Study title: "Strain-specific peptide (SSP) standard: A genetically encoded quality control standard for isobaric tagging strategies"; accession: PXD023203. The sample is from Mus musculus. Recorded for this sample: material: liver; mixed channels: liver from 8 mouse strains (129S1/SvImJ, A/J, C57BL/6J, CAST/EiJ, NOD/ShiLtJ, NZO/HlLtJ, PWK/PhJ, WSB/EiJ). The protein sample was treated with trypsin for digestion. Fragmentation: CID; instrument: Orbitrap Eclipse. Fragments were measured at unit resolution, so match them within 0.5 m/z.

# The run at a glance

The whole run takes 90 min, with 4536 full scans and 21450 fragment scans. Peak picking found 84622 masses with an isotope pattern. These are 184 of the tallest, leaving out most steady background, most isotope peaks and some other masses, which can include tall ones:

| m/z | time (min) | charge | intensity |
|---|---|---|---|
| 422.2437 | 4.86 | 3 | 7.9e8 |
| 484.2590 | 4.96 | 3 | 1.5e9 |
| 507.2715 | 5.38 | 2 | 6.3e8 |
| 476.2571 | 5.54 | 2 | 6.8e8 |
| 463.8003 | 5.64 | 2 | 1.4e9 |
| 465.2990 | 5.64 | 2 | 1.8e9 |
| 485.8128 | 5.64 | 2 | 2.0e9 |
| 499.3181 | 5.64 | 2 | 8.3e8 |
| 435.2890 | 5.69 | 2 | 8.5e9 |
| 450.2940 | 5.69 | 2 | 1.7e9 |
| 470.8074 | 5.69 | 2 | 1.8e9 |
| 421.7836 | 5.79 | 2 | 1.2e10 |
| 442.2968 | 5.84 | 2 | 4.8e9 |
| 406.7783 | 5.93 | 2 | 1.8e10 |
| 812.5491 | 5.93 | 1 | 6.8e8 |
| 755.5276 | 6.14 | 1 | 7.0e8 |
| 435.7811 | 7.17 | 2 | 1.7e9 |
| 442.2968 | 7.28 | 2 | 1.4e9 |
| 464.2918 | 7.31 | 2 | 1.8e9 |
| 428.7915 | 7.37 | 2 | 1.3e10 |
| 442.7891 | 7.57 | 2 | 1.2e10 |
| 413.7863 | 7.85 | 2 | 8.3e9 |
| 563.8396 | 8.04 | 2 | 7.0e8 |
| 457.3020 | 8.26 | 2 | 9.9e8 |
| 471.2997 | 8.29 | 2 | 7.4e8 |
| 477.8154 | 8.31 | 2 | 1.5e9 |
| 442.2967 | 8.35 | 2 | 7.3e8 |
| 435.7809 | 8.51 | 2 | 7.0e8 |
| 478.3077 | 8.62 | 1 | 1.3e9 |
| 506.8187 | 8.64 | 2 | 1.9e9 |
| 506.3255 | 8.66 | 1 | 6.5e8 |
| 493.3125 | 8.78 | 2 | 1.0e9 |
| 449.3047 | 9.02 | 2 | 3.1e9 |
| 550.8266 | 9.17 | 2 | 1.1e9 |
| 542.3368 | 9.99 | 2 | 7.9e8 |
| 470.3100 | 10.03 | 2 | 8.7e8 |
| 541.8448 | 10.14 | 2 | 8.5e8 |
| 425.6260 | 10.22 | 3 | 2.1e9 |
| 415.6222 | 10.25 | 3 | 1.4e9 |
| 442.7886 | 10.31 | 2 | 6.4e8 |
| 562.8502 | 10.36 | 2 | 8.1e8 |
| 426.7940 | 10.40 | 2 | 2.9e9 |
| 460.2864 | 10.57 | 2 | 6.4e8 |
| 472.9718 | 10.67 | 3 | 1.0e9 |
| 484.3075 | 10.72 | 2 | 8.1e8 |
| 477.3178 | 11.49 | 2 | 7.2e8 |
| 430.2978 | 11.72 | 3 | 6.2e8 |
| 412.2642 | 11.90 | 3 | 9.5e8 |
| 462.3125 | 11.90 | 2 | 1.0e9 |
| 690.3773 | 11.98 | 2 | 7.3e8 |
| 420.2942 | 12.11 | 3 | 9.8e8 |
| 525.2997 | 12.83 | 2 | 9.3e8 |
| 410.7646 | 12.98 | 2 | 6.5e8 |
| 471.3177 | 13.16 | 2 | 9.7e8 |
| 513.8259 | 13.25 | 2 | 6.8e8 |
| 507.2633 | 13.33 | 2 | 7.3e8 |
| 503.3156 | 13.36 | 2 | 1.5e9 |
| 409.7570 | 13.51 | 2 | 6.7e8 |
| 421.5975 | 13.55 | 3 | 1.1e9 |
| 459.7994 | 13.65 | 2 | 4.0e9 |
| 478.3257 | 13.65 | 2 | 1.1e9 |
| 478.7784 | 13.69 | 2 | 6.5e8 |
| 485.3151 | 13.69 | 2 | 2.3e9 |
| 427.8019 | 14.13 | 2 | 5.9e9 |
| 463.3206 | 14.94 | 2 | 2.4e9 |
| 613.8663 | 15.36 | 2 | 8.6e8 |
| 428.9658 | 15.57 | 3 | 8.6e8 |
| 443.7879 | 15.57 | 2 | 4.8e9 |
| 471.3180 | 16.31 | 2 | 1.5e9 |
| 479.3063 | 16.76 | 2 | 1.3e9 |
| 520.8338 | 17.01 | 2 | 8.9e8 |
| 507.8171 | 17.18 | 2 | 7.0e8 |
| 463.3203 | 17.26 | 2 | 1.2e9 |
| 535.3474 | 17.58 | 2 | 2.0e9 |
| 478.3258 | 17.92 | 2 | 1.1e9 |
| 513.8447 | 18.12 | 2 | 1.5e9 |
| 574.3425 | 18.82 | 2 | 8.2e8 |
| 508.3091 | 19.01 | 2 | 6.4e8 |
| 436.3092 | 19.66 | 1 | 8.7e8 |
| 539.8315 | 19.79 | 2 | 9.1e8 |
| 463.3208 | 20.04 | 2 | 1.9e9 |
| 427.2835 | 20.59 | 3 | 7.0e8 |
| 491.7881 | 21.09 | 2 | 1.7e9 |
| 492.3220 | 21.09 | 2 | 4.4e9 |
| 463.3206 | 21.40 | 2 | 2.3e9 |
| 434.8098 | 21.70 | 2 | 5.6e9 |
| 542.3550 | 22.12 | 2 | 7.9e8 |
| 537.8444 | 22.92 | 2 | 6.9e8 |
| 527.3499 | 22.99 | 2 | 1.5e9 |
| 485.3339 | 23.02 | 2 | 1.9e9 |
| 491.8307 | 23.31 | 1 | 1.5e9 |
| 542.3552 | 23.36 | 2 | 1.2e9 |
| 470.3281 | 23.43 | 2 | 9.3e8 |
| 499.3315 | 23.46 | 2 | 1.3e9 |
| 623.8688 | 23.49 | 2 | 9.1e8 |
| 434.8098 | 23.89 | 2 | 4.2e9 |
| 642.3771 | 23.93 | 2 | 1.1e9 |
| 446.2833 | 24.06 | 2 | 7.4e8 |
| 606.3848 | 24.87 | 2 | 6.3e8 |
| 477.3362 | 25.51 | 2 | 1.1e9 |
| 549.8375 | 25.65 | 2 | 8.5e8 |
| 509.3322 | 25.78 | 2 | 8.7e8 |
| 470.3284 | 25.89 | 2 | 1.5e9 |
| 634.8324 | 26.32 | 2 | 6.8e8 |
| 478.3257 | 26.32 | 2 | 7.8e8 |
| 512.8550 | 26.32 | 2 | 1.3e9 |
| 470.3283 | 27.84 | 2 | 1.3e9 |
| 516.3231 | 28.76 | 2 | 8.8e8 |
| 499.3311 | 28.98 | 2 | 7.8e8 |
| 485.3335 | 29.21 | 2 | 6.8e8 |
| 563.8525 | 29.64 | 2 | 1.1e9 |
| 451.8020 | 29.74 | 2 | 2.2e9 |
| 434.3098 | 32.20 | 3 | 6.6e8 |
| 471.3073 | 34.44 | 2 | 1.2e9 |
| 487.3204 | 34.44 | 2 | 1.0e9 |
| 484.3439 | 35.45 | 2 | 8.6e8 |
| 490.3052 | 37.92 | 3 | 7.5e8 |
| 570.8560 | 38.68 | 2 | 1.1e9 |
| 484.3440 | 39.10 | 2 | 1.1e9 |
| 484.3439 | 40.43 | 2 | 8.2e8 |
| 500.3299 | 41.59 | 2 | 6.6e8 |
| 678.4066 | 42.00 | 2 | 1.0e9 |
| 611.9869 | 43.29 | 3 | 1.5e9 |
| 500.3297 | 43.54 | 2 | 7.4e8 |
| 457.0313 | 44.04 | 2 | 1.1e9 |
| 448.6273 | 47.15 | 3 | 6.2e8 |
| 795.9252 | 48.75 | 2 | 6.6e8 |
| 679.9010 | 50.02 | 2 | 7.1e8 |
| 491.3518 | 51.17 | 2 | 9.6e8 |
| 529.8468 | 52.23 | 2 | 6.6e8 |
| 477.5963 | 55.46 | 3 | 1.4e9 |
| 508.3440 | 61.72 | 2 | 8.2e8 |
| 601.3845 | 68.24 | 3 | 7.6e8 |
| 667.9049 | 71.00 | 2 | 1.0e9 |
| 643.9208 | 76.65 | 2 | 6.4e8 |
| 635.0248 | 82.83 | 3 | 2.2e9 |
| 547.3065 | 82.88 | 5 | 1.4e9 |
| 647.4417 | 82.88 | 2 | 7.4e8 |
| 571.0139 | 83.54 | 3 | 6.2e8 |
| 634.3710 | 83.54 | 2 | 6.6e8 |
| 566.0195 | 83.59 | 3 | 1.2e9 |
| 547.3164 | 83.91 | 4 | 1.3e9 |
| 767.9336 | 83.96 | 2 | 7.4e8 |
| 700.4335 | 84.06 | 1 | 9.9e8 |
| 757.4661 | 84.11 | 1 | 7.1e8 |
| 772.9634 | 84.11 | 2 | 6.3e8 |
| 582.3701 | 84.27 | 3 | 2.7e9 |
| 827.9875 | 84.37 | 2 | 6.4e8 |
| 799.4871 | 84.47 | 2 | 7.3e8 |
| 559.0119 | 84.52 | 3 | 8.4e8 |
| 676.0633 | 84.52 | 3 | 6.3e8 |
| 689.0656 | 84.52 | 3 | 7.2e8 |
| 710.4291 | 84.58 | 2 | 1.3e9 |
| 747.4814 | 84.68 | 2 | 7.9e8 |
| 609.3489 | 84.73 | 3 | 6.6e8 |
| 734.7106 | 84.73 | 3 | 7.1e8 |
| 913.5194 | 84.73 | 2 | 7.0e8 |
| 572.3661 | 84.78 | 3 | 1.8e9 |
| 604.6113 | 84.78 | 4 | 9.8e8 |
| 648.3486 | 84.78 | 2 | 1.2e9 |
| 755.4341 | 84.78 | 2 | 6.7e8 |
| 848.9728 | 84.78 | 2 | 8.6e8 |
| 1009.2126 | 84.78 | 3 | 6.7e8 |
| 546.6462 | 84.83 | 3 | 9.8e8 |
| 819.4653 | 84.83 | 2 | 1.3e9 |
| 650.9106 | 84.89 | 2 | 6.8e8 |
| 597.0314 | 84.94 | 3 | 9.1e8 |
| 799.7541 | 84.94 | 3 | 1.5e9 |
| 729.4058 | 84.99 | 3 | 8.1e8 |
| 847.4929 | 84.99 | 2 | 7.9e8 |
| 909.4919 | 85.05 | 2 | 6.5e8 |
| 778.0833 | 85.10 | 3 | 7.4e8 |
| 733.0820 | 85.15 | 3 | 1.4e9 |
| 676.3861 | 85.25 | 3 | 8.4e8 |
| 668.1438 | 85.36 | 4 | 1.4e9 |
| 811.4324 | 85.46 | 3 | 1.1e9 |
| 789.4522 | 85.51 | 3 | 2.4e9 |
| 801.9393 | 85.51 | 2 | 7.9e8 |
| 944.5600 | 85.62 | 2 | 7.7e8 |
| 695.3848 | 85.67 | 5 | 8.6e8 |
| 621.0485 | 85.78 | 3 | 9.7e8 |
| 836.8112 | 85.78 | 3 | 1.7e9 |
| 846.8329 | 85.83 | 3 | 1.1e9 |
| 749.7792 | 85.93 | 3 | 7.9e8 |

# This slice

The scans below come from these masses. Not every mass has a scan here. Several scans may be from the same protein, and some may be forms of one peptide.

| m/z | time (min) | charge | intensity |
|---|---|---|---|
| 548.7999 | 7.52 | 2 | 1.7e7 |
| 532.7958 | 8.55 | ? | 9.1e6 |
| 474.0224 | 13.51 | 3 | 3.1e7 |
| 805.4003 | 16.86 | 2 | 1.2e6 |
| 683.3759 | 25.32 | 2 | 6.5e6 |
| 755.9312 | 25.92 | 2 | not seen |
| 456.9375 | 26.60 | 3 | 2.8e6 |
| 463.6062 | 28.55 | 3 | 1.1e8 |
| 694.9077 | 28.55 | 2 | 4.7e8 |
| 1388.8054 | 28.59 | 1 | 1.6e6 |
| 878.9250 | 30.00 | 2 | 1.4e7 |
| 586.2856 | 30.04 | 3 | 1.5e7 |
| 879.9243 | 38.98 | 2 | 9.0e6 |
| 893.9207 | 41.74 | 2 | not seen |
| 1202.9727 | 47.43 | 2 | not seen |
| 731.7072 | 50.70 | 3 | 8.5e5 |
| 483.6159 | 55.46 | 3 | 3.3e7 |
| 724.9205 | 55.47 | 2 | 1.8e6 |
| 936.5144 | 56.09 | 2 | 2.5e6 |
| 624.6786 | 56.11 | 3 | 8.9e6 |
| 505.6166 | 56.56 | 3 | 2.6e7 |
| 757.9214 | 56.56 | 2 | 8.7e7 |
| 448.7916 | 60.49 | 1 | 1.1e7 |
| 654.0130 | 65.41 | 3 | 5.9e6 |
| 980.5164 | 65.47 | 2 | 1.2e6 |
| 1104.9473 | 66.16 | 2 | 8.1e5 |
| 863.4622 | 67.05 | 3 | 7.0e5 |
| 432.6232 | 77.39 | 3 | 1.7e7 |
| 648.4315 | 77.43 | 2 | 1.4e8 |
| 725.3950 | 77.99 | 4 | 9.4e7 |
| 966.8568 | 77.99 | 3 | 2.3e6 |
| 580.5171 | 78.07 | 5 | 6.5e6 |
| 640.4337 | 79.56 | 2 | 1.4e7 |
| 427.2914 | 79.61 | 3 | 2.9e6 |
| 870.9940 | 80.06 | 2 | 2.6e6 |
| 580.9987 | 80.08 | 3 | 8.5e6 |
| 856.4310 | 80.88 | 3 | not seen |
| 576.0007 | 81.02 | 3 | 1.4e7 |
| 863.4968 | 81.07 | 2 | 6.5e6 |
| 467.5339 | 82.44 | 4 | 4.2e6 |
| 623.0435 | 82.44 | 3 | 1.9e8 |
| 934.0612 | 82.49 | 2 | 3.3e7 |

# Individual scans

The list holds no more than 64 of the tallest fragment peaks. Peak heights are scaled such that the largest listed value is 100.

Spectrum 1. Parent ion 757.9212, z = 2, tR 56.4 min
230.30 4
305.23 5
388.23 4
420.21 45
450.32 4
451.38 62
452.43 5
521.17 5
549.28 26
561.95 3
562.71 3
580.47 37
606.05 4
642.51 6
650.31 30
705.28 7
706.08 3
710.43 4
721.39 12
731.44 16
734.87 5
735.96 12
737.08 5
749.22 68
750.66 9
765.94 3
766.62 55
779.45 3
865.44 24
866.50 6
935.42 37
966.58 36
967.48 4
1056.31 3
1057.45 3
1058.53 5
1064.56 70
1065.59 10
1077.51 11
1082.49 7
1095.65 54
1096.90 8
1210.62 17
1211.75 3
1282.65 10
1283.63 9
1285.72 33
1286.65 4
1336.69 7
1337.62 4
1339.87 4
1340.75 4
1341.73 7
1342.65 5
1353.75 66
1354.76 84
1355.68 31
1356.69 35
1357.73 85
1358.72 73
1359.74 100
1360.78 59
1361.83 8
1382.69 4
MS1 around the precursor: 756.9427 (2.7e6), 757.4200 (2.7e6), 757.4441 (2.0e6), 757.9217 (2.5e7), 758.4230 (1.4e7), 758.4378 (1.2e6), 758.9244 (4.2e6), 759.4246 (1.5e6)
Sequences that fit:
1. [TMTpro]-DETVWEK[TMTpro] (very high)
Labelled peaks: b1 = 420.21; y1 = 451.38; y1+i = 452.43; a2 = 521.17; b2 = 549.28; y2 = 580.47; b3 = 650.31; a4 = 721.39; b4-H2O = 731.44; prec-H2O^2 = 749.22; y3 = 766.62; y4 = 865.44; y4+i = 866.50; b5 = 935.42; y5 = 966.58; y5+i = 967.48; b6 = 1064.56; b6+i = 1065.59; y6-H2O = 1077.51; y6 = 1095.65

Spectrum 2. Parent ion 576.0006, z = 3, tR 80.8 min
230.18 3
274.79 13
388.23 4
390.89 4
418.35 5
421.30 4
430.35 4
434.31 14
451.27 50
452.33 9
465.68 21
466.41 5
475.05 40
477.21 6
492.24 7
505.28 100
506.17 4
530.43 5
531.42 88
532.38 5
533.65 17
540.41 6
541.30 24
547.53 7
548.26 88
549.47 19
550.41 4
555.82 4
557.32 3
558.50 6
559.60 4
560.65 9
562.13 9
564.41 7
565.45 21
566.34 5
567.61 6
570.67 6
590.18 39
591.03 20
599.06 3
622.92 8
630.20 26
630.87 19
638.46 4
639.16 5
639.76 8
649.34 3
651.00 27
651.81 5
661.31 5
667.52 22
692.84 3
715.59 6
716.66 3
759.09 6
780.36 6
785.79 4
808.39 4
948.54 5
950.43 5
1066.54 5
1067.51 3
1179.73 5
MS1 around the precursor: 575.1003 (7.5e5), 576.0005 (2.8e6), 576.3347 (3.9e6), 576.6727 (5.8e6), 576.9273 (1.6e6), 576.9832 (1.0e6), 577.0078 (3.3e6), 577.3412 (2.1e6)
Sequences that fit:
1. [TMTpro]-EAGIVFGSLPIYR (high)
Labelled peaks: y4^2 = 274.79; b1 = 434.31; y3 = 451.27; y3+i = 452.33; b2 = 505.28; b2+i = 506.17; b8^2 = 533.65; y4 = 548.26; b9^2 = 590.18; y5 = 661.31

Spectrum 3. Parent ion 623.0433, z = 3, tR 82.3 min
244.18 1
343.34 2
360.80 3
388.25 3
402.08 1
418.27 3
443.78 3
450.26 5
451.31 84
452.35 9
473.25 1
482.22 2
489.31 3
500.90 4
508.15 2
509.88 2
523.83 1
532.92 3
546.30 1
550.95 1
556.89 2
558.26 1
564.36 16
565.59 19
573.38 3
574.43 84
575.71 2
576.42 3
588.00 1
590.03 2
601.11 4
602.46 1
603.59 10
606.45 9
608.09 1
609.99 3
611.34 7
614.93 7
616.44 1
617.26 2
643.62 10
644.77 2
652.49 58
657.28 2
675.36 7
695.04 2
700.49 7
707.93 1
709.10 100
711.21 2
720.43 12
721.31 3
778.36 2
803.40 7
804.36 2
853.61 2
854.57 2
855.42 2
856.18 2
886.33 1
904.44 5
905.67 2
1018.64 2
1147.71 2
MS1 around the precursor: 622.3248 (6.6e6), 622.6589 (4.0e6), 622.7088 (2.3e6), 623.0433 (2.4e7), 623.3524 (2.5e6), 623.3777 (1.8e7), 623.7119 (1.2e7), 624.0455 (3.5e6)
Sequences that fit:
1. [TMTpro]-IASVQTNEVGLK[TMTpro] (very high)
Labelled peaks: y4^2 = 360.80; b1 = 418.27; b6-H2O^2 = 443.78; y1 = 451.31; y1+i = 452.35; b2 = 489.31; b7-H2O^2 = 500.90; b7^2 = 509.88; y7^2 = 532.92; y2 = 564.36; b8-H2O^2 = 565.59; b8^2 = 574.43; b3 = 576.42; b9-H2O^2 = 614.93; b10-H2O^2 = 643.62; b10^2 = 652.49; b4 = 675.36; b11^2 = 709.10; y4 = 720.43; y4+i = 721.31; b5 = 803.40; b5+i = 804.36; b6 = 904.44; b8 = 1147.71

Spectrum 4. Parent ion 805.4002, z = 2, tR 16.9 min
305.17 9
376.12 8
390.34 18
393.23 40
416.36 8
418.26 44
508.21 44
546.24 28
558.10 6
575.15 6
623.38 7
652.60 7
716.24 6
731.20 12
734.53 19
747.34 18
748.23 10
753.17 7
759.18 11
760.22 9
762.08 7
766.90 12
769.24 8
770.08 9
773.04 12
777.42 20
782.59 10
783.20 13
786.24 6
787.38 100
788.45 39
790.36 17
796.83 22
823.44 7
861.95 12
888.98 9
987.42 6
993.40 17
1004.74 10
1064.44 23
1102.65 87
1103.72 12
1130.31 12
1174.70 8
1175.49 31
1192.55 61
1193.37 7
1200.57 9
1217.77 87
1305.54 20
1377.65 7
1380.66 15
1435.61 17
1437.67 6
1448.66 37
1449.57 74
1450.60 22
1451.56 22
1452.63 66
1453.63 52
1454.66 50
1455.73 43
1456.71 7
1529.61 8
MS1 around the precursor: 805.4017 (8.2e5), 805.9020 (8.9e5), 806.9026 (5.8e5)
Sequences that fit:
1. [TMTpro]-IQANQQDDSMR (very high)
Labelled peaks: y6^2 or y3-NH3 = 376.12; a1 = 390.34; y3 = 393.23; b1 = 418.26; y4 = 508.21; b2 = 546.24; y5 = 623.38; y8 = 993.40; y9 = 1064.44; b7 = 1102.65; b7+i = 1103.72; y10-NH3 = 1175.49; y10 = 1192.55; y10+i = 1193.37; b8-NH3 = 1200.57; b8 = 1217.77; b10 = 1435.61

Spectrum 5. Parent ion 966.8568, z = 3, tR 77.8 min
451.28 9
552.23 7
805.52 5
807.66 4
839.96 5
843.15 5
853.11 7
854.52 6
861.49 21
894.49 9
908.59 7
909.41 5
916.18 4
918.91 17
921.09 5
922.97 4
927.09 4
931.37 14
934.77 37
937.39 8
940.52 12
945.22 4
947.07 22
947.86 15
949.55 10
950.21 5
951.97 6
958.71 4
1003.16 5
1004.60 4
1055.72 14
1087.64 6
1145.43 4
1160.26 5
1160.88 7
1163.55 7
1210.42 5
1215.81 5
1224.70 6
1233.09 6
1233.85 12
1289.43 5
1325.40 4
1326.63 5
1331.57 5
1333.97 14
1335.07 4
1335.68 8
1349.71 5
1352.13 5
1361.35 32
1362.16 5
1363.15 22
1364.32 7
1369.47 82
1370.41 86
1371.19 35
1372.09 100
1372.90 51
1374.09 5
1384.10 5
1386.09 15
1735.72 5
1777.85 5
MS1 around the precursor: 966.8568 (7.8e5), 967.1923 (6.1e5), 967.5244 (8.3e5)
Sequences that fit:
1. [TMTpro]-IASGRPYNPSMSRPDAWGVTK[TMTpro] (high)
Labelled peaks: y1 = 451.28; y2 = 552.23; b13^2 = 861.49; y5 = 894.49; b16^2 = 1003.16; y16^2 = 1055.72; b8 = 1163.55; b20^2 = 1224.70; y9 = 1333.97; y9+i = 1335.07; y13 = 1735.72

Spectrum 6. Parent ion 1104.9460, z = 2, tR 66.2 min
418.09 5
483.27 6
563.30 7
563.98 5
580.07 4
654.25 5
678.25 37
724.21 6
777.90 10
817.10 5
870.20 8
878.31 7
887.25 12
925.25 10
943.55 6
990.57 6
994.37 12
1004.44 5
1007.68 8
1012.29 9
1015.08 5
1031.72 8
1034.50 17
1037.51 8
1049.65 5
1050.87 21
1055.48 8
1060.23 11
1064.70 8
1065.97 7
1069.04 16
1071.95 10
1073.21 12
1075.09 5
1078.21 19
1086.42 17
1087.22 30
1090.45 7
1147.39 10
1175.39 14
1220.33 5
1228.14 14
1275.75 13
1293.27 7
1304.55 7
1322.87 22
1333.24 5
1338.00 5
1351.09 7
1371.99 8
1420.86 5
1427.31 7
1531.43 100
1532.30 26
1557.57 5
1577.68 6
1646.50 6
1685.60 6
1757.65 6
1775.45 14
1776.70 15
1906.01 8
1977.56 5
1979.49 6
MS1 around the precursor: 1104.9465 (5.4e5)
Sequences that fit:
1. [TMTpro]-EEDSC[Carbamidomethyl]SYFYC[Carbamidomethyl]MEER (very high)
Labelled peaks: b2 = 563.30; y4 = 563.98; b3 = 678.25; y5 = 724.21; y6-NH3 = 870.20; y6 = 887.25; b5 = 925.25; b6-H2O = 994.37; b6 = 1012.29; y7 = 1034.50; a7 = 1147.39; b7 = 1175.39; b8-H2O = 1304.55; y10-NH3 = 1427.31; y11 = 1531.43; y11+i = 1532.30; y12 = 1646.50; y13-H2O = 1757.65; y13 = 1775.45

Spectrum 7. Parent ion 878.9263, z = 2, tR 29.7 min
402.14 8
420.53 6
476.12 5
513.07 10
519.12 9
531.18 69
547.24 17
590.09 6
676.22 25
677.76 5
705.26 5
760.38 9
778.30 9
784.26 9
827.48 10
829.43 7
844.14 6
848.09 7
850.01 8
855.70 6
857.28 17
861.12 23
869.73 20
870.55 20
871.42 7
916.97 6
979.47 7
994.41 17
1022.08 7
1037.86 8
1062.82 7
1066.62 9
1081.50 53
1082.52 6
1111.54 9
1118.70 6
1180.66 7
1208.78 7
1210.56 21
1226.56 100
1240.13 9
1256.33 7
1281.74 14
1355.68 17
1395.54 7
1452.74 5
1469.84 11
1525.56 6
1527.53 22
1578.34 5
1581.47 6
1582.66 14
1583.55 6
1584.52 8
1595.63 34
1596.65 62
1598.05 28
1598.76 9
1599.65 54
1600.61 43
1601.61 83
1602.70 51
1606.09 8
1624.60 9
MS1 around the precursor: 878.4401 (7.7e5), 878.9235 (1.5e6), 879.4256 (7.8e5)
Sequences that fit:
1. [TMTpro]-GNAESSFNDENLR (very high)
Labelled peaks: y3 = 402.14; b2 = 476.12; a3 = 519.12; y4 = 531.18; b3 = 547.24; b4 = 676.22; y6 = 760.38; prec-H2O^2 = 869.73; b7-H2O = 979.47; y8 = 994.41; y9 = 1081.50; y9+i = 1082.52; b8 = 1111.54; y10 = 1210.56; b9 = 1226.56; y11 = 1281.74; b10 = 1355.68; y12 = 1395.54; b11-NH3 = 1452.74; b11 = 1469.84; b12 = 1582.66; b12+i = 1583.55

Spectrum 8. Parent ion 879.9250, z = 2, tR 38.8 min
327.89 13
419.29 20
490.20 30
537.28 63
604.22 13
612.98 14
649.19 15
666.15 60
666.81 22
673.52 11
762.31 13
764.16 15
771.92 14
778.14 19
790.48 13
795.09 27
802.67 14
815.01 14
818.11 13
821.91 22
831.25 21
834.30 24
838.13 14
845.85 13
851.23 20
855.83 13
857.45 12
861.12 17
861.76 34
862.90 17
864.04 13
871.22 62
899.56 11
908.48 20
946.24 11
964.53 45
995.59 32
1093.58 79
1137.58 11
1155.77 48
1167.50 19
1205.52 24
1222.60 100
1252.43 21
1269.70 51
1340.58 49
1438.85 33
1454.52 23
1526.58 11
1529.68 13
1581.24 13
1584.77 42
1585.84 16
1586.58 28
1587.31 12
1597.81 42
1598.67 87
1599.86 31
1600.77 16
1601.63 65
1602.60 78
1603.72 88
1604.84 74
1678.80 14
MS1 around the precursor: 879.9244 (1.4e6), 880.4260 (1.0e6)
Sequences that fit:
1. [TMTpro]-NANC[Carbamidomethyl]SIEESFQR (very high)
Labelled peaks: b1 = 419.29; b2 = 490.20; y4 = 537.28; b3 = 604.22; y5 = 666.15; b4 = 764.16; b5-NH3 = 834.30; b5 = 851.23; prec-H2O^2 = 871.22; y7 = 908.48; b6 = 964.53; y8 = 995.59; b7 = 1093.58; y9-H2O = 1137.58; y9 = 1155.77; b8-NH3 = 1205.52; b8 = 1222.60; y10 = 1269.70; y11 = 1340.58; b11 = 1584.77; b11+i = 1585.84

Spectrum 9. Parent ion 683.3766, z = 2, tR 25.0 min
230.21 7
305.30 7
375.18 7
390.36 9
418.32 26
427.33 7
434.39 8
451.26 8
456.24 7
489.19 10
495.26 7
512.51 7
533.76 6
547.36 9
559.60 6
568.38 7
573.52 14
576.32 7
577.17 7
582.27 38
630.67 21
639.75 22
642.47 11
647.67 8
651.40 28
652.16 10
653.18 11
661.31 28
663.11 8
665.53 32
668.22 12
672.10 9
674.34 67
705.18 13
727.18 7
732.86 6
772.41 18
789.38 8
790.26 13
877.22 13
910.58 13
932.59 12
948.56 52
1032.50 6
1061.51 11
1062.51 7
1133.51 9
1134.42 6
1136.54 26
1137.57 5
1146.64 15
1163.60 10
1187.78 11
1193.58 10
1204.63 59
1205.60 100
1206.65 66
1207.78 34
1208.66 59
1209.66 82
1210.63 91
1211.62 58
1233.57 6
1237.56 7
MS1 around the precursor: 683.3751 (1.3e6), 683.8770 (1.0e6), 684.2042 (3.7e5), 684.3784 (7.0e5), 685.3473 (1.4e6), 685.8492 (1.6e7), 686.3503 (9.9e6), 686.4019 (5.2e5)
Sequences that fit:
1. [TMTpro]-IASGRPYNPS (very high)
Labelled peaks: a1 = 390.36; b1 = 418.32; b2 = 489.19; b3 = 576.32; y5 = 577.17; b8^2 = 582.27; prec-H2O^2 = 674.34; b5-NH3 or y7-H2O = 772.41; b5 = 789.38; y7 = 790.26; y8 = 877.22; y9 = 948.56; b7-NH3 = 1032.50; b8-NH3 = 1146.64; b8 = 1163.60

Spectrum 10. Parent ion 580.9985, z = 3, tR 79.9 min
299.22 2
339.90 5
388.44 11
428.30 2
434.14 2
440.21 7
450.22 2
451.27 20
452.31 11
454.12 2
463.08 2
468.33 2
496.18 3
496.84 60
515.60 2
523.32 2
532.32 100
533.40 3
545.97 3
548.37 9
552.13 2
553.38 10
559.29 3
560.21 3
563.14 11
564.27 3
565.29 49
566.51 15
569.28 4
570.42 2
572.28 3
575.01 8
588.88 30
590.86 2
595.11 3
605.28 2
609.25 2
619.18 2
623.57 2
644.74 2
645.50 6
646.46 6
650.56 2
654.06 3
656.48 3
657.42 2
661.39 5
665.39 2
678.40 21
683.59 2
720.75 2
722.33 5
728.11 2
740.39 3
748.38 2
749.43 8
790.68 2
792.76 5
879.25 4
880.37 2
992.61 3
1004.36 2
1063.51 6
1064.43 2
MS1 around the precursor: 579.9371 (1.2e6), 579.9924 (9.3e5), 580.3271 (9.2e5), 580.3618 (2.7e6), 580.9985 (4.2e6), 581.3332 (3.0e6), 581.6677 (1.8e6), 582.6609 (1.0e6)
Sequences that fit:
1. [TMTpro]-NEAEMLAINK[TMTpro] (very high)
Labelled peaks: b5^2 = 440.21; y1 = 451.27; b6^2 = 496.84; b7^2 = 532.32; b2 or y2-NH3 = 548.37; y2 = 565.29; prec-H2O^3 = 575.01; b8^2 = 588.88; y3-NH3 = 661.39; y3 = 678.40; b4 = 748.38; y4 = 749.43; b6 = 992.61; b7 = 1063.51; b7+i = 1064.43

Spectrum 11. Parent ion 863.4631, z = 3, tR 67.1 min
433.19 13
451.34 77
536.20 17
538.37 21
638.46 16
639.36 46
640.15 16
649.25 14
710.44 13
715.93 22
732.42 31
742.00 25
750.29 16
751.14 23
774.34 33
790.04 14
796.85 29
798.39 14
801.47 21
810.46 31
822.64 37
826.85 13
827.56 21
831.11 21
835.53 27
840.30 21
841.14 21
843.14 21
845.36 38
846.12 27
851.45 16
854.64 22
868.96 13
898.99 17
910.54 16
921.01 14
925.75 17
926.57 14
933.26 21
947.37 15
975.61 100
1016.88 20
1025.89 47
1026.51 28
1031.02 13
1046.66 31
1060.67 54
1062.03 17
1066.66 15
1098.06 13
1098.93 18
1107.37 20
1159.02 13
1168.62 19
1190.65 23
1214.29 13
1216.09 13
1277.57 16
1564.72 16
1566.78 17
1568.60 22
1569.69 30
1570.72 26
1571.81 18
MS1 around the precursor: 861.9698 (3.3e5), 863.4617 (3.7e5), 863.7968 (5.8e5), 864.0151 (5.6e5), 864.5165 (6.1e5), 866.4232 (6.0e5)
Sequences that fit:
1. [TMTpro]-AAPTEPPEAPEAT[Formyl]AAGGVTSK[TMTpro] (very low)
2. [TMTpro]-AAPT[Formyl]EPPEAPEATAAGGVTSK[TMTpro] (very low)
Positional isomers that this scan does not fully resolve.
Labelled peaks (top candidate): y1-H2O = 433.19; y1 = 451.34; y2 = 538.37; y3 = 639.36; b5 = 774.34; b13^2 = 798.39; y6-NH3 = 835.53; b15^2 = 868.96; b18^2 = 975.61; b19^2 = 1025.89; b20-H2O^2 = 1060.67; y20^2 = 1107.37; b9 = 1168.62

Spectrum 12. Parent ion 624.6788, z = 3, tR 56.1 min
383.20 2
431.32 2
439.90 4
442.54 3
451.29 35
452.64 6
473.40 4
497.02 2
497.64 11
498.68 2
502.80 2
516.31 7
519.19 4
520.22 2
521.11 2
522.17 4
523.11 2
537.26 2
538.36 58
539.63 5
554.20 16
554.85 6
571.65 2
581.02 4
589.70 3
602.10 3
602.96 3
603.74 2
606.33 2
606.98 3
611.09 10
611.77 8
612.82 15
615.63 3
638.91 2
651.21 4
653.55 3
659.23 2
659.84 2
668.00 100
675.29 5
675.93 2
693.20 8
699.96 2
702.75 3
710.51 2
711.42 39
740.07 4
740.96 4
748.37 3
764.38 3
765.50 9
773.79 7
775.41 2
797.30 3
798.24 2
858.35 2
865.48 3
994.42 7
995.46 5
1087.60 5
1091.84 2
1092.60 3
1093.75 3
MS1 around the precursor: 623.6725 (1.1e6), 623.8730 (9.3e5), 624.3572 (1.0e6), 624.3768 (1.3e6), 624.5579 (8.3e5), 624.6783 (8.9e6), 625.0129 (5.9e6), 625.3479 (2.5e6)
Sequences that fit:
1. [TMTpro]-GGTSEEEINLSK[TMTpro] (very high)
Labelled peaks: y1 = 451.29; b7^2 = 497.64; y2 = 538.36; b8^2 = 554.20; b9^2 = 611.09; b10^2 = 668.00; b11^2 = 711.42; y4 = 765.50; b6 = 865.48; b7 = 994.42; b7+i = 995.46

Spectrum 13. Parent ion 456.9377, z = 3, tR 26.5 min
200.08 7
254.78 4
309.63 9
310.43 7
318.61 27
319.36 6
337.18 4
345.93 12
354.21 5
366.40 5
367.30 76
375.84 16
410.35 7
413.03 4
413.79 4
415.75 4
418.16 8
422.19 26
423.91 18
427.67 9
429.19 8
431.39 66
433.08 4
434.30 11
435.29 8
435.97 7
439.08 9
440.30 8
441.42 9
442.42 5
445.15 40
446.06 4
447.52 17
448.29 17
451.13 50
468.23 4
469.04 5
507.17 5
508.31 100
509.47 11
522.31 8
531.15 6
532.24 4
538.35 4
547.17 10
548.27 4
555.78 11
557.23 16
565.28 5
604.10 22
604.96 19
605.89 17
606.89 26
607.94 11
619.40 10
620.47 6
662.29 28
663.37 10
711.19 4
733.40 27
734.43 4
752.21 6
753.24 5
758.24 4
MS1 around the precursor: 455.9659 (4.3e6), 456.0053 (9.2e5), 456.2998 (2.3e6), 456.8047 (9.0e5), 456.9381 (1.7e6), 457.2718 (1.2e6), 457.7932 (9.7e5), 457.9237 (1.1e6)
Sequences that fit:
1. [TMTpro]-EIDAQGK[TMTpro] (very high)
Labelled peaks: y4^2 = 354.21; b4^2 = 367.30; b5-H2O^2 = 422.19; b5^2 = 431.39; b1 or y1-NH3 = 434.30; y6^2 = 468.23; y2 = 508.31; y2+i = 509.47; b2 = 547.17; b2+i = 548.27; b3 = 662.29; b3+i = 663.37; b4 = 733.40; b4+i = 734.43

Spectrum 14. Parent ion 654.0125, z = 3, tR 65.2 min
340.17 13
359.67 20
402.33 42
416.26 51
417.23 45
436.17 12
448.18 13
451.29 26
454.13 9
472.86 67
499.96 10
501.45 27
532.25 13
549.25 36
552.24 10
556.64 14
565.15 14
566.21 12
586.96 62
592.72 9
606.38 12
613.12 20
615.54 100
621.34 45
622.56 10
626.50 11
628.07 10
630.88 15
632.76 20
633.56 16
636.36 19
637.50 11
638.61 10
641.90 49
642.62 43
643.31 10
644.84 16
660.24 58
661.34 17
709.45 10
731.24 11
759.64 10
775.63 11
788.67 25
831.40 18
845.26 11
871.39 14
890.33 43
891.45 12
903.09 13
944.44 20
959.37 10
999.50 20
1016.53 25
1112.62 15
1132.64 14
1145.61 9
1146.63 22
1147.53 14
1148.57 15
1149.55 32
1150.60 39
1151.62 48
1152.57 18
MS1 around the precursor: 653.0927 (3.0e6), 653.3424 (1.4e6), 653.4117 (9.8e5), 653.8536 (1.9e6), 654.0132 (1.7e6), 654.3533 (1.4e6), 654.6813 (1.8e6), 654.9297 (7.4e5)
Sequences that fit:
1. [TMTpro]-MANPIIGNGGAPDTTAR (very high)
Labelled peaks: b1 = 436.17; y4 = 448.18; b8-H2O^2 = 549.25; y12^2 = 565.15; b9^2 = 586.96; b10^2 = 615.54; b3 = 621.34; b11-H2O^2 = 641.90; y6-NH3 = 643.31; y6 = 660.24; y6+i = 661.34; y7 = 731.24; b5 = 831.40; y9 = 845.26; b6 = 944.44; y10 = 959.37; y11 = 1016.53

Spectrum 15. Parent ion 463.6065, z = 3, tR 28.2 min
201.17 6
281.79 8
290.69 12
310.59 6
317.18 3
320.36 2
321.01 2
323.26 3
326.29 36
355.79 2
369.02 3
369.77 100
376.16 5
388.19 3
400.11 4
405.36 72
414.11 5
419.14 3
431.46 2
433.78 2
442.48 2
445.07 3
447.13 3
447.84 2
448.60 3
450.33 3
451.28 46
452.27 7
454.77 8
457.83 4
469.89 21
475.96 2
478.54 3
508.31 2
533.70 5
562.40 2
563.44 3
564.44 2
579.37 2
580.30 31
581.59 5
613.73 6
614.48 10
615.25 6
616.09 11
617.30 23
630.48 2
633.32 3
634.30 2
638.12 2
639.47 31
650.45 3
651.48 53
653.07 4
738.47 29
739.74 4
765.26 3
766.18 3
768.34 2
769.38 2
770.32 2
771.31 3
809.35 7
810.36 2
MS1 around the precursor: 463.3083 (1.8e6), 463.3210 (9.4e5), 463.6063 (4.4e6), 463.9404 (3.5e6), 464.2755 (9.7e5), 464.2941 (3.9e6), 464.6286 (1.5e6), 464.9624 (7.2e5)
Sequences that fit:
1. [TMTpro]-GNYVAEK[TMTpro] (high)
Labelled peaks: y2^2 = 290.69; y3^2 = 326.29; b4^2 = 369.77; b5^2 = 405.36; y1 = 451.28; y1+i = 452.27; b6^2 = 469.89; y2-H2O = 562.40; y2 = 580.30; b3 = 639.47; y3 = 651.48; b4 = 738.47; b5 = 809.35; b5+i = 810.36

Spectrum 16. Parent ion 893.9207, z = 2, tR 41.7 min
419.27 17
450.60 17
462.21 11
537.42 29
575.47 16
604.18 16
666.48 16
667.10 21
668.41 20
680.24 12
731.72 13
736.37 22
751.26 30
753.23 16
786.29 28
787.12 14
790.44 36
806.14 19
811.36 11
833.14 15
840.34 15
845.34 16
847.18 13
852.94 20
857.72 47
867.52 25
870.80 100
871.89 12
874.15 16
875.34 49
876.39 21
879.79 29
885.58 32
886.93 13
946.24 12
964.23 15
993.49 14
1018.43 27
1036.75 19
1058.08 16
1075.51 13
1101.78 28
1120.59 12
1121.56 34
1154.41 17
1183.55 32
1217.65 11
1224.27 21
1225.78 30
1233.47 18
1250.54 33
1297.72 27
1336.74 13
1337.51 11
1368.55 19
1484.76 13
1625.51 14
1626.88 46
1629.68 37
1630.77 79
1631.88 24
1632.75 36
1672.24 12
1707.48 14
Relative to scan 8, the neutral mass is about 27.99 Da heavier. Recurring here: scan 8's b1, b3, y4 and y5. Moved by the same mass: scan 8's b7 to 1121.56, b8 to 1250.54, y9 to 1183.55, y10 to 1297.72, y11 to 1368.55.
Sequences that fit:
1. [TMTpro]-NANC[Carbamidomethyl]S[Formyl]IEESFQR (low)
Labelled peaks: b1 = 419.27; a2 = 462.21; y4 = 537.42; b3 = 604.18; y5 = 666.48; a4 = 736.37; b7 = 1121.56; y9 = 1183.55; b8-NH3 = 1233.47; b8 = 1250.54; y10 = 1297.72; y11 = 1368.55; b10 = 1484.76

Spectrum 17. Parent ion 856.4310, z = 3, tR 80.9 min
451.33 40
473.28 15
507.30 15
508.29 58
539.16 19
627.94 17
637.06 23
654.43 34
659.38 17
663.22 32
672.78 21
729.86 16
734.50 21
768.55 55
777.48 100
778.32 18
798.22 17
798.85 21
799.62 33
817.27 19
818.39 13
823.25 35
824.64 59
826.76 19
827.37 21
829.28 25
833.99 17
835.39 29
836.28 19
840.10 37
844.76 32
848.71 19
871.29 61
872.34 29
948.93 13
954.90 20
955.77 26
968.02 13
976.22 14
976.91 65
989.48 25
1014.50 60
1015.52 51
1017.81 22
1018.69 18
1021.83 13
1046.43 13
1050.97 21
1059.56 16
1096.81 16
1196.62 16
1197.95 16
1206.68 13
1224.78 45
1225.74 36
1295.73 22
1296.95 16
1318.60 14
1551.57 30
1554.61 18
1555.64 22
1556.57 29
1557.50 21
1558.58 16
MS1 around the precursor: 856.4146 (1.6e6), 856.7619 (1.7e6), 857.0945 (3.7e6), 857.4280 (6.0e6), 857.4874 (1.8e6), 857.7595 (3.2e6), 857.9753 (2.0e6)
Sequences that fit:
1. [TMTpro]-AYLM[Oxidation]SQPLAYHTPDC[Trioxidation]GK[TMTpro] (high)
Labelled peaks: y1 = 451.33; y2 = 508.29; b2 = 539.16; y8-H2O^2 = 627.94; y8^2 = 637.06; y3 = 659.38; y9^2 = 672.78; b10^2 = 729.86; y11^2 = 777.48; b11^2 = 798.85; b4 = 799.62; b12-H2O^2 = 840.10; y5 = 871.29; y5+i = 872.34; b14^2 = 954.90; b6 = 1014.50; y16^2 = 1096.81; b8-H2O = 1206.68; b8 = 1224.78; b8+i = 1225.74; b9 = 1295.73

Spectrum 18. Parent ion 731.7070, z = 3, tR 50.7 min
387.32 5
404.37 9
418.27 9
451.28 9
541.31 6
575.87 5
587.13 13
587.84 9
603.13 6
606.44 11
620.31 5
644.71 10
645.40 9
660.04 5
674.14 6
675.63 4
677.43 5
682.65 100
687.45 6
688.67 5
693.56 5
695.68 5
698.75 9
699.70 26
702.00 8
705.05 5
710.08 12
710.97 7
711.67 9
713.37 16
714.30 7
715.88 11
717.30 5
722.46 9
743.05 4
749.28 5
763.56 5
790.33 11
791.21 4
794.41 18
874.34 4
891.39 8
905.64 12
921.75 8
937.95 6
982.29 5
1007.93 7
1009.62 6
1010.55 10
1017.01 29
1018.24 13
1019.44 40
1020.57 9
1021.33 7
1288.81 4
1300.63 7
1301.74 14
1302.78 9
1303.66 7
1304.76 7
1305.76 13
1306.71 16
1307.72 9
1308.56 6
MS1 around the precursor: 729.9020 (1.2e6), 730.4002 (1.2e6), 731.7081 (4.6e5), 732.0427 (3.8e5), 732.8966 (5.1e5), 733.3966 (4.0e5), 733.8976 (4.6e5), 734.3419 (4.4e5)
Sequences that fit:
1. [TMTpro]-SVDALDDINRPGSTESGR (high)
Labelled peaks: y11^2 = 587.13; b3 = 606.44; y12^2 = 644.71; b4 = 677.43; y8 = 790.33; y8+i = 791.21; y15^2 = 794.41; b6 = 905.64; b15^2 = 937.95; y12 = 1288.81

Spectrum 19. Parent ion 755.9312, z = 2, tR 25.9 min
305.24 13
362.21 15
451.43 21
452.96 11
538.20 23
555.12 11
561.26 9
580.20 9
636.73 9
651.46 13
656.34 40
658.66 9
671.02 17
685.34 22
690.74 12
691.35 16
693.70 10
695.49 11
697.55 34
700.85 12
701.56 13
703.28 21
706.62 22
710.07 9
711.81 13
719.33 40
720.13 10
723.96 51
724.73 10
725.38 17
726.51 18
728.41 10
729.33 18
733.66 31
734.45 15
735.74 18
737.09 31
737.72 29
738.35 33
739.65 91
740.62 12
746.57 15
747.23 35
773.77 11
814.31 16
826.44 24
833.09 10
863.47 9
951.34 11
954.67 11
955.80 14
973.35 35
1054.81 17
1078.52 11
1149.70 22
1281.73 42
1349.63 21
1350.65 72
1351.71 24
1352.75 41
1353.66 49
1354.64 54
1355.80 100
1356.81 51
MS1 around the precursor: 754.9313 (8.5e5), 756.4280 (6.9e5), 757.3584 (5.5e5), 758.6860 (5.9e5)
Sequences that fit:
1. [TMTpro]-GPTHEFSK[TMTpro] (high)
Labelled peaks: b1 = 362.21; y1 = 451.43; y2 = 538.20; y3 = 685.34; b4 = 697.55; prec-H2O^2 = 747.23; y4 = 814.31; b5 = 826.44; y5 = 951.34; b6 = 973.35; y7 = 1149.70

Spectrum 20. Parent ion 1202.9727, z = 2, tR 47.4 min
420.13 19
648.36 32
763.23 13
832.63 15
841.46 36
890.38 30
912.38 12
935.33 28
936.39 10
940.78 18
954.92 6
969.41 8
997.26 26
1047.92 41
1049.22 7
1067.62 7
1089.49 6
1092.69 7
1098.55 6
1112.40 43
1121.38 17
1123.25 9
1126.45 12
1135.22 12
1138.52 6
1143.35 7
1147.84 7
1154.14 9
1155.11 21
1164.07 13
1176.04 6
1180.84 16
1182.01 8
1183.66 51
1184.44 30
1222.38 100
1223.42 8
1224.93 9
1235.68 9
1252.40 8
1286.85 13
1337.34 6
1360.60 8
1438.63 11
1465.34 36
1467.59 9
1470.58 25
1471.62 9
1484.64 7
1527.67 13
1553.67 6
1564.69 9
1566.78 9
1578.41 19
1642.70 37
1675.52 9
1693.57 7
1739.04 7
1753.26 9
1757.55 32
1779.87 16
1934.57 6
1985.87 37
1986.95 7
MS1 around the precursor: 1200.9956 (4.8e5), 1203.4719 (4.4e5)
Sequences that fit:
1. [TMTpro]-DYEEVGADSAEGDDEGEEY, carrying a sodium ion in place of a proton (+21.982 Da) at an undetermined site (high)
Labelled peaks: b1 = 420.13; y5 = 648.36; y6 = 763.23; b4 = 841.46; a5 = 912.38; y8 = 935.33; y8+i = 936.39; a6 = 969.41; b6 = 997.26; y10 = 1135.22; b8 = 1183.66; y11 = 1222.38; y11+i = 1223.42; b9-H2O = 1252.40; y12 = 1337.34; y14 = 1465.34; b11 = 1470.58; b11+i = 1471.62; b12 = 1527.67; y15 = 1564.69; b13 = 1642.70; y16-H2O = 1675.52; y16 = 1693.57; b14 = 1757.55; y18 = 1985.87; y18+i = 1986.95

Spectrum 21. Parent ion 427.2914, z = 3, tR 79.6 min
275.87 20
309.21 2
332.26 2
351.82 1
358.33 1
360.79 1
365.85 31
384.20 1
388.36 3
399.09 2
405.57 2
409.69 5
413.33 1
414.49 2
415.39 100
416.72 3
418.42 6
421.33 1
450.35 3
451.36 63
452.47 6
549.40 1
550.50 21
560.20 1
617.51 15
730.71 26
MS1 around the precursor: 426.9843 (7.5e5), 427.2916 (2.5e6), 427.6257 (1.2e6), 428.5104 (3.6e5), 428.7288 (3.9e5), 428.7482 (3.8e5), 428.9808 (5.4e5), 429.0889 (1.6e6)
Sequences that fit:
1. [TMTpro]-IAAGLVK[TMTpro] (very high)
Labelled peaks: y2^2 = 275.87; b5^2 = 365.85; b6^2 = 415.39; b1 = 418.42; y1 = 451.36; y1+i = 452.47; y2 = 550.50; b4 = 617.51; b5 = 730.71

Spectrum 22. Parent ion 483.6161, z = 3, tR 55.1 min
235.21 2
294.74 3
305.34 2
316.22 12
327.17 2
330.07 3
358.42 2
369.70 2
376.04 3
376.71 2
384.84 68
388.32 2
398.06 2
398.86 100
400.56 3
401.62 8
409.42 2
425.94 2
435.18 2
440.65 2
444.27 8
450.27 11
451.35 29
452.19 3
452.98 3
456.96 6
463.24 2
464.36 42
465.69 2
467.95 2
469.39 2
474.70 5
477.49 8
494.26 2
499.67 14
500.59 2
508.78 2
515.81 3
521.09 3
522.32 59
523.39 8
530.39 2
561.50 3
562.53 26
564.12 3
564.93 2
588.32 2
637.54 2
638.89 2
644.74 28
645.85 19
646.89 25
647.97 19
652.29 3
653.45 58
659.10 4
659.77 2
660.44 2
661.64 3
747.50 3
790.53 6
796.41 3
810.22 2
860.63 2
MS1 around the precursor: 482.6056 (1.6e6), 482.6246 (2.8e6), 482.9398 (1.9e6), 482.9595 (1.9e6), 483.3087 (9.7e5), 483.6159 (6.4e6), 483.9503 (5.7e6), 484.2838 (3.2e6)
Sequences that fit:
1. [TMTpro]-AWPHMAK[TMTpro] (very high)
Labelled peaks: b4^2 = 398.86; y5^2 = 444.27; y1 = 451.35; y1+i = 452.19; b5^2 = 464.36; b6^2 = 499.67; y2 = 522.32; y2+i = 523.39; b2 = 562.53; y3 = 653.45; y4 = 790.53; b4 = 796.41

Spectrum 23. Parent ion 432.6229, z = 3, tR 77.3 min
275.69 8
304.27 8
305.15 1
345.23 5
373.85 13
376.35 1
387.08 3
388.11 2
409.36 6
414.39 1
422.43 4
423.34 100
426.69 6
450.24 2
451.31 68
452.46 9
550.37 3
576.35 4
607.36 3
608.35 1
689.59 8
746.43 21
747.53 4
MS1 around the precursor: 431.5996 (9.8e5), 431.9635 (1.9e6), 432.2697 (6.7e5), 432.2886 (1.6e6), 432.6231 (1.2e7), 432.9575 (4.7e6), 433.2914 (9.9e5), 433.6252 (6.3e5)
Sequences that fit:
1. [TMTpro]-ITGLGVK[TMTpro] (very high)
Labelled peaks: y2^2 = 275.69; y3^2 = 304.27; b4^2 = 345.23; b5^2 = 373.85; b6^2 = 423.34; prec-H2O^3 = 426.69; y1 = 451.31; y1+i = 452.46; y2 = 550.37; b3 = 576.35; y3 = 607.36; y3+i = 608.35; b4 = 689.59; b5 = 746.43; b5+i = 747.53

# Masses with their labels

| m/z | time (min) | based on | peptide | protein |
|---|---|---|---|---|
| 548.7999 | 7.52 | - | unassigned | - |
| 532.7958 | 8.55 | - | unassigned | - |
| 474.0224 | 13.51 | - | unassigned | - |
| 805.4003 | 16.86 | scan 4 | [TMTpro]-IQANQQDDSMR | Lsr |
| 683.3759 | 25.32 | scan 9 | [TMTpro]-IASGRPYNPS | Bhmt |
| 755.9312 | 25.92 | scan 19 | [TMTpro]-GPTHEFSK[TMTpro] | Mug1 (or a close relative) |
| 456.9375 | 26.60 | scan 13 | [TMTpro]-EIDAQGK[TMTpro] | Tomm70 |
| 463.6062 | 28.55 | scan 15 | [TMTpro]-GNYVAEK[TMTpro] | Bhmt |
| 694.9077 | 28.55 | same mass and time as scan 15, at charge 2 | [TMTpro]-GNYVAEK[TMTpro] | Bhmt |
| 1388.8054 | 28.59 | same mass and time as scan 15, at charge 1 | [TMTpro]-GNYVAEK[TMTpro] | Bhmt |
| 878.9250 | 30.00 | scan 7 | [TMTpro]-GNAESSFNDENLR | Cyp2d10 |
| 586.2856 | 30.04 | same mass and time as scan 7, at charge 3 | [TMTpro]-GNAESSFNDENLR | Cyp2d10 |
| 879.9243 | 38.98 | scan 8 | [TMTpro]-NANC[Carbamidomethyl]SIEESFQR | Hmgcl |
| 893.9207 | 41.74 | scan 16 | [TMTpro]-NANC[Carbamidomethyl]S[Formyl]IEESFQR (uncertain) | Hmgcl, if the peptide is right |
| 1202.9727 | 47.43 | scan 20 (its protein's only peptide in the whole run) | [TMTpro]-DYEEVGADSAEGDDEGEEY plus a sodium ion in place of a proton (+21.982 Da), site not determined | Tuba1c (rests on one peptide) |
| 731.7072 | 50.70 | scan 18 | [TMTpro]-SVDALDDINRPGSTESGR | Lsr |
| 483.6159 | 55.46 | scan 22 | [TMTpro]-AWPHMAK[TMTpro] | Tkfc |
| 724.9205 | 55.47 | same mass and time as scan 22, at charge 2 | [TMTpro]-AWPHMAK[TMTpro] | Tkfc |
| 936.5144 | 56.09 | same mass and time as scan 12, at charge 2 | [TMTpro]-GGTSEEEINLSK[TMTpro] | Ces1e |
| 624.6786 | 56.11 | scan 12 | [TMTpro]-GGTSEEEINLSK[TMTpro] | Ces1e |
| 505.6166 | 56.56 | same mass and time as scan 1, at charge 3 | [TMTpro]-DETVWEK[TMTpro] | Cyp2d10 (or a close relative) |
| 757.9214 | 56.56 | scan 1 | [TMTpro]-DETVWEK[TMTpro] | Cyp2d10 (or a close relative) |
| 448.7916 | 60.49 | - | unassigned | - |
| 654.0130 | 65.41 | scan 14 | [TMTpro]-MANPIIGNGGAPDTTAR | Cps1 |
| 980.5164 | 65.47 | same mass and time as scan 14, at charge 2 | [TMTpro]-MANPIIGNGGAPDTTAR | Cps1 |
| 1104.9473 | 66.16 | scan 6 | [TMTpro]-EEDSC[Carbamidomethyl]SYFYC[Carbamidomethyl]MEER | Mug1 |
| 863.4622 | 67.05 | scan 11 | [TMTpro]-AAPTEPPEAPEAT[Formyl]AAGGVTSK[TMTpro] (only a guess) | Tkfc, if the peptide is right |
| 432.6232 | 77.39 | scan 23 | [TMTpro]-ITGLGVK[TMTpro] | Rgn |
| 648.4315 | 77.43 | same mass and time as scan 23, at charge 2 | [TMTpro]-ITGLGVK[TMTpro] | Rgn |
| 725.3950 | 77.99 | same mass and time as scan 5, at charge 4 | [TMTpro]-IASGRPYNPSMSRPDAWGVTK[TMTpro] | Bhmt |
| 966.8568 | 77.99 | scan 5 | [TMTpro]-IASGRPYNPSMSRPDAWGVTK[TMTpro] | Bhmt |
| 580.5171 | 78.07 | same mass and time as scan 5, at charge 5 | [TMTpro]-IASGRPYNPSMSRPDAWGVTK[TMTpro] | Bhmt |
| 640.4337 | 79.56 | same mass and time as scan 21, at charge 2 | [TMTpro]-IAAGLVK[TMTpro] | Akr1c19 |
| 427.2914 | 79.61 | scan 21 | [TMTpro]-IAAGLVK[TMTpro] | Akr1c19 |
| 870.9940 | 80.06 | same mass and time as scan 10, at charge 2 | [TMTpro]-NEAEMLAINK[TMTpro] | Ces2e |
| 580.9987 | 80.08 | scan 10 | [TMTpro]-NEAEMLAINK[TMTpro] | Ces2e |
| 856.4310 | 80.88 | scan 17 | [TMTpro]-AYLM[Oxidation]SQPLAYHTPDC[Trioxidation]GK[TMTpro] | Bhmt |
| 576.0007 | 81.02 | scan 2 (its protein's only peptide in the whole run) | [TMTpro]-EAGIVFGSLPIYR | Wdr64 (rests on one peptide) |
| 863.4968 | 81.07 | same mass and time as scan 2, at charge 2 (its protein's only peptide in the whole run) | [TMTpro]-EAGIVFGSLPIYR | Wdr64 (rests on one peptide) |
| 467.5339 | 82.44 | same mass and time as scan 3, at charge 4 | [TMTpro]-IASVQTNEVGLK[TMTpro] | Cps1 |
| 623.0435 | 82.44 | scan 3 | [TMTpro]-IASVQTNEVGLK[TMTpro] | Cps1 |
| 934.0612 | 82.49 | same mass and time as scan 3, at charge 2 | [TMTpro]-IASVQTNEVGLK[TMTpro] | Cps1 |

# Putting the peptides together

- Scans 1 and 7: 2 peptides of Cytochrome P450 2D10 (Cyp2d10, P24456). These scans cover residues 287-299 and 408-414 of its 504 residues. 1 of the peptides could also come from a close relative.
- Scans 3 and 14: 2 peptides of Carbamoyl-phosphate synthase [ammonia], mitochondrial (Cps1, Q8C196). These scans cover residues 96-112 and 466-477 of its 1500 residues.
- Scans 4 and 18: 2 peptides of Lipolysis-stimulated lipoprotein receptor (Lsr, Q99KG5). These scans cover residues 336-346 and 436-453 of its 594 residues.
- Scans 5, 9, 15 and 17: 4 peptides of Betaine--homocysteine S-methyltransferase 1 (Bhmt, O35490). These scans cover residues 87-93, 242-258 and 357-377 of its 407 residues.
- Scans 6 and 19: 2 peptides of Murinoglobulin-1 (Mug1, P28665). These scans cover residues 109-116 and 417-430 of its 1476 residues. 1 of the peptides could also come from a close relative.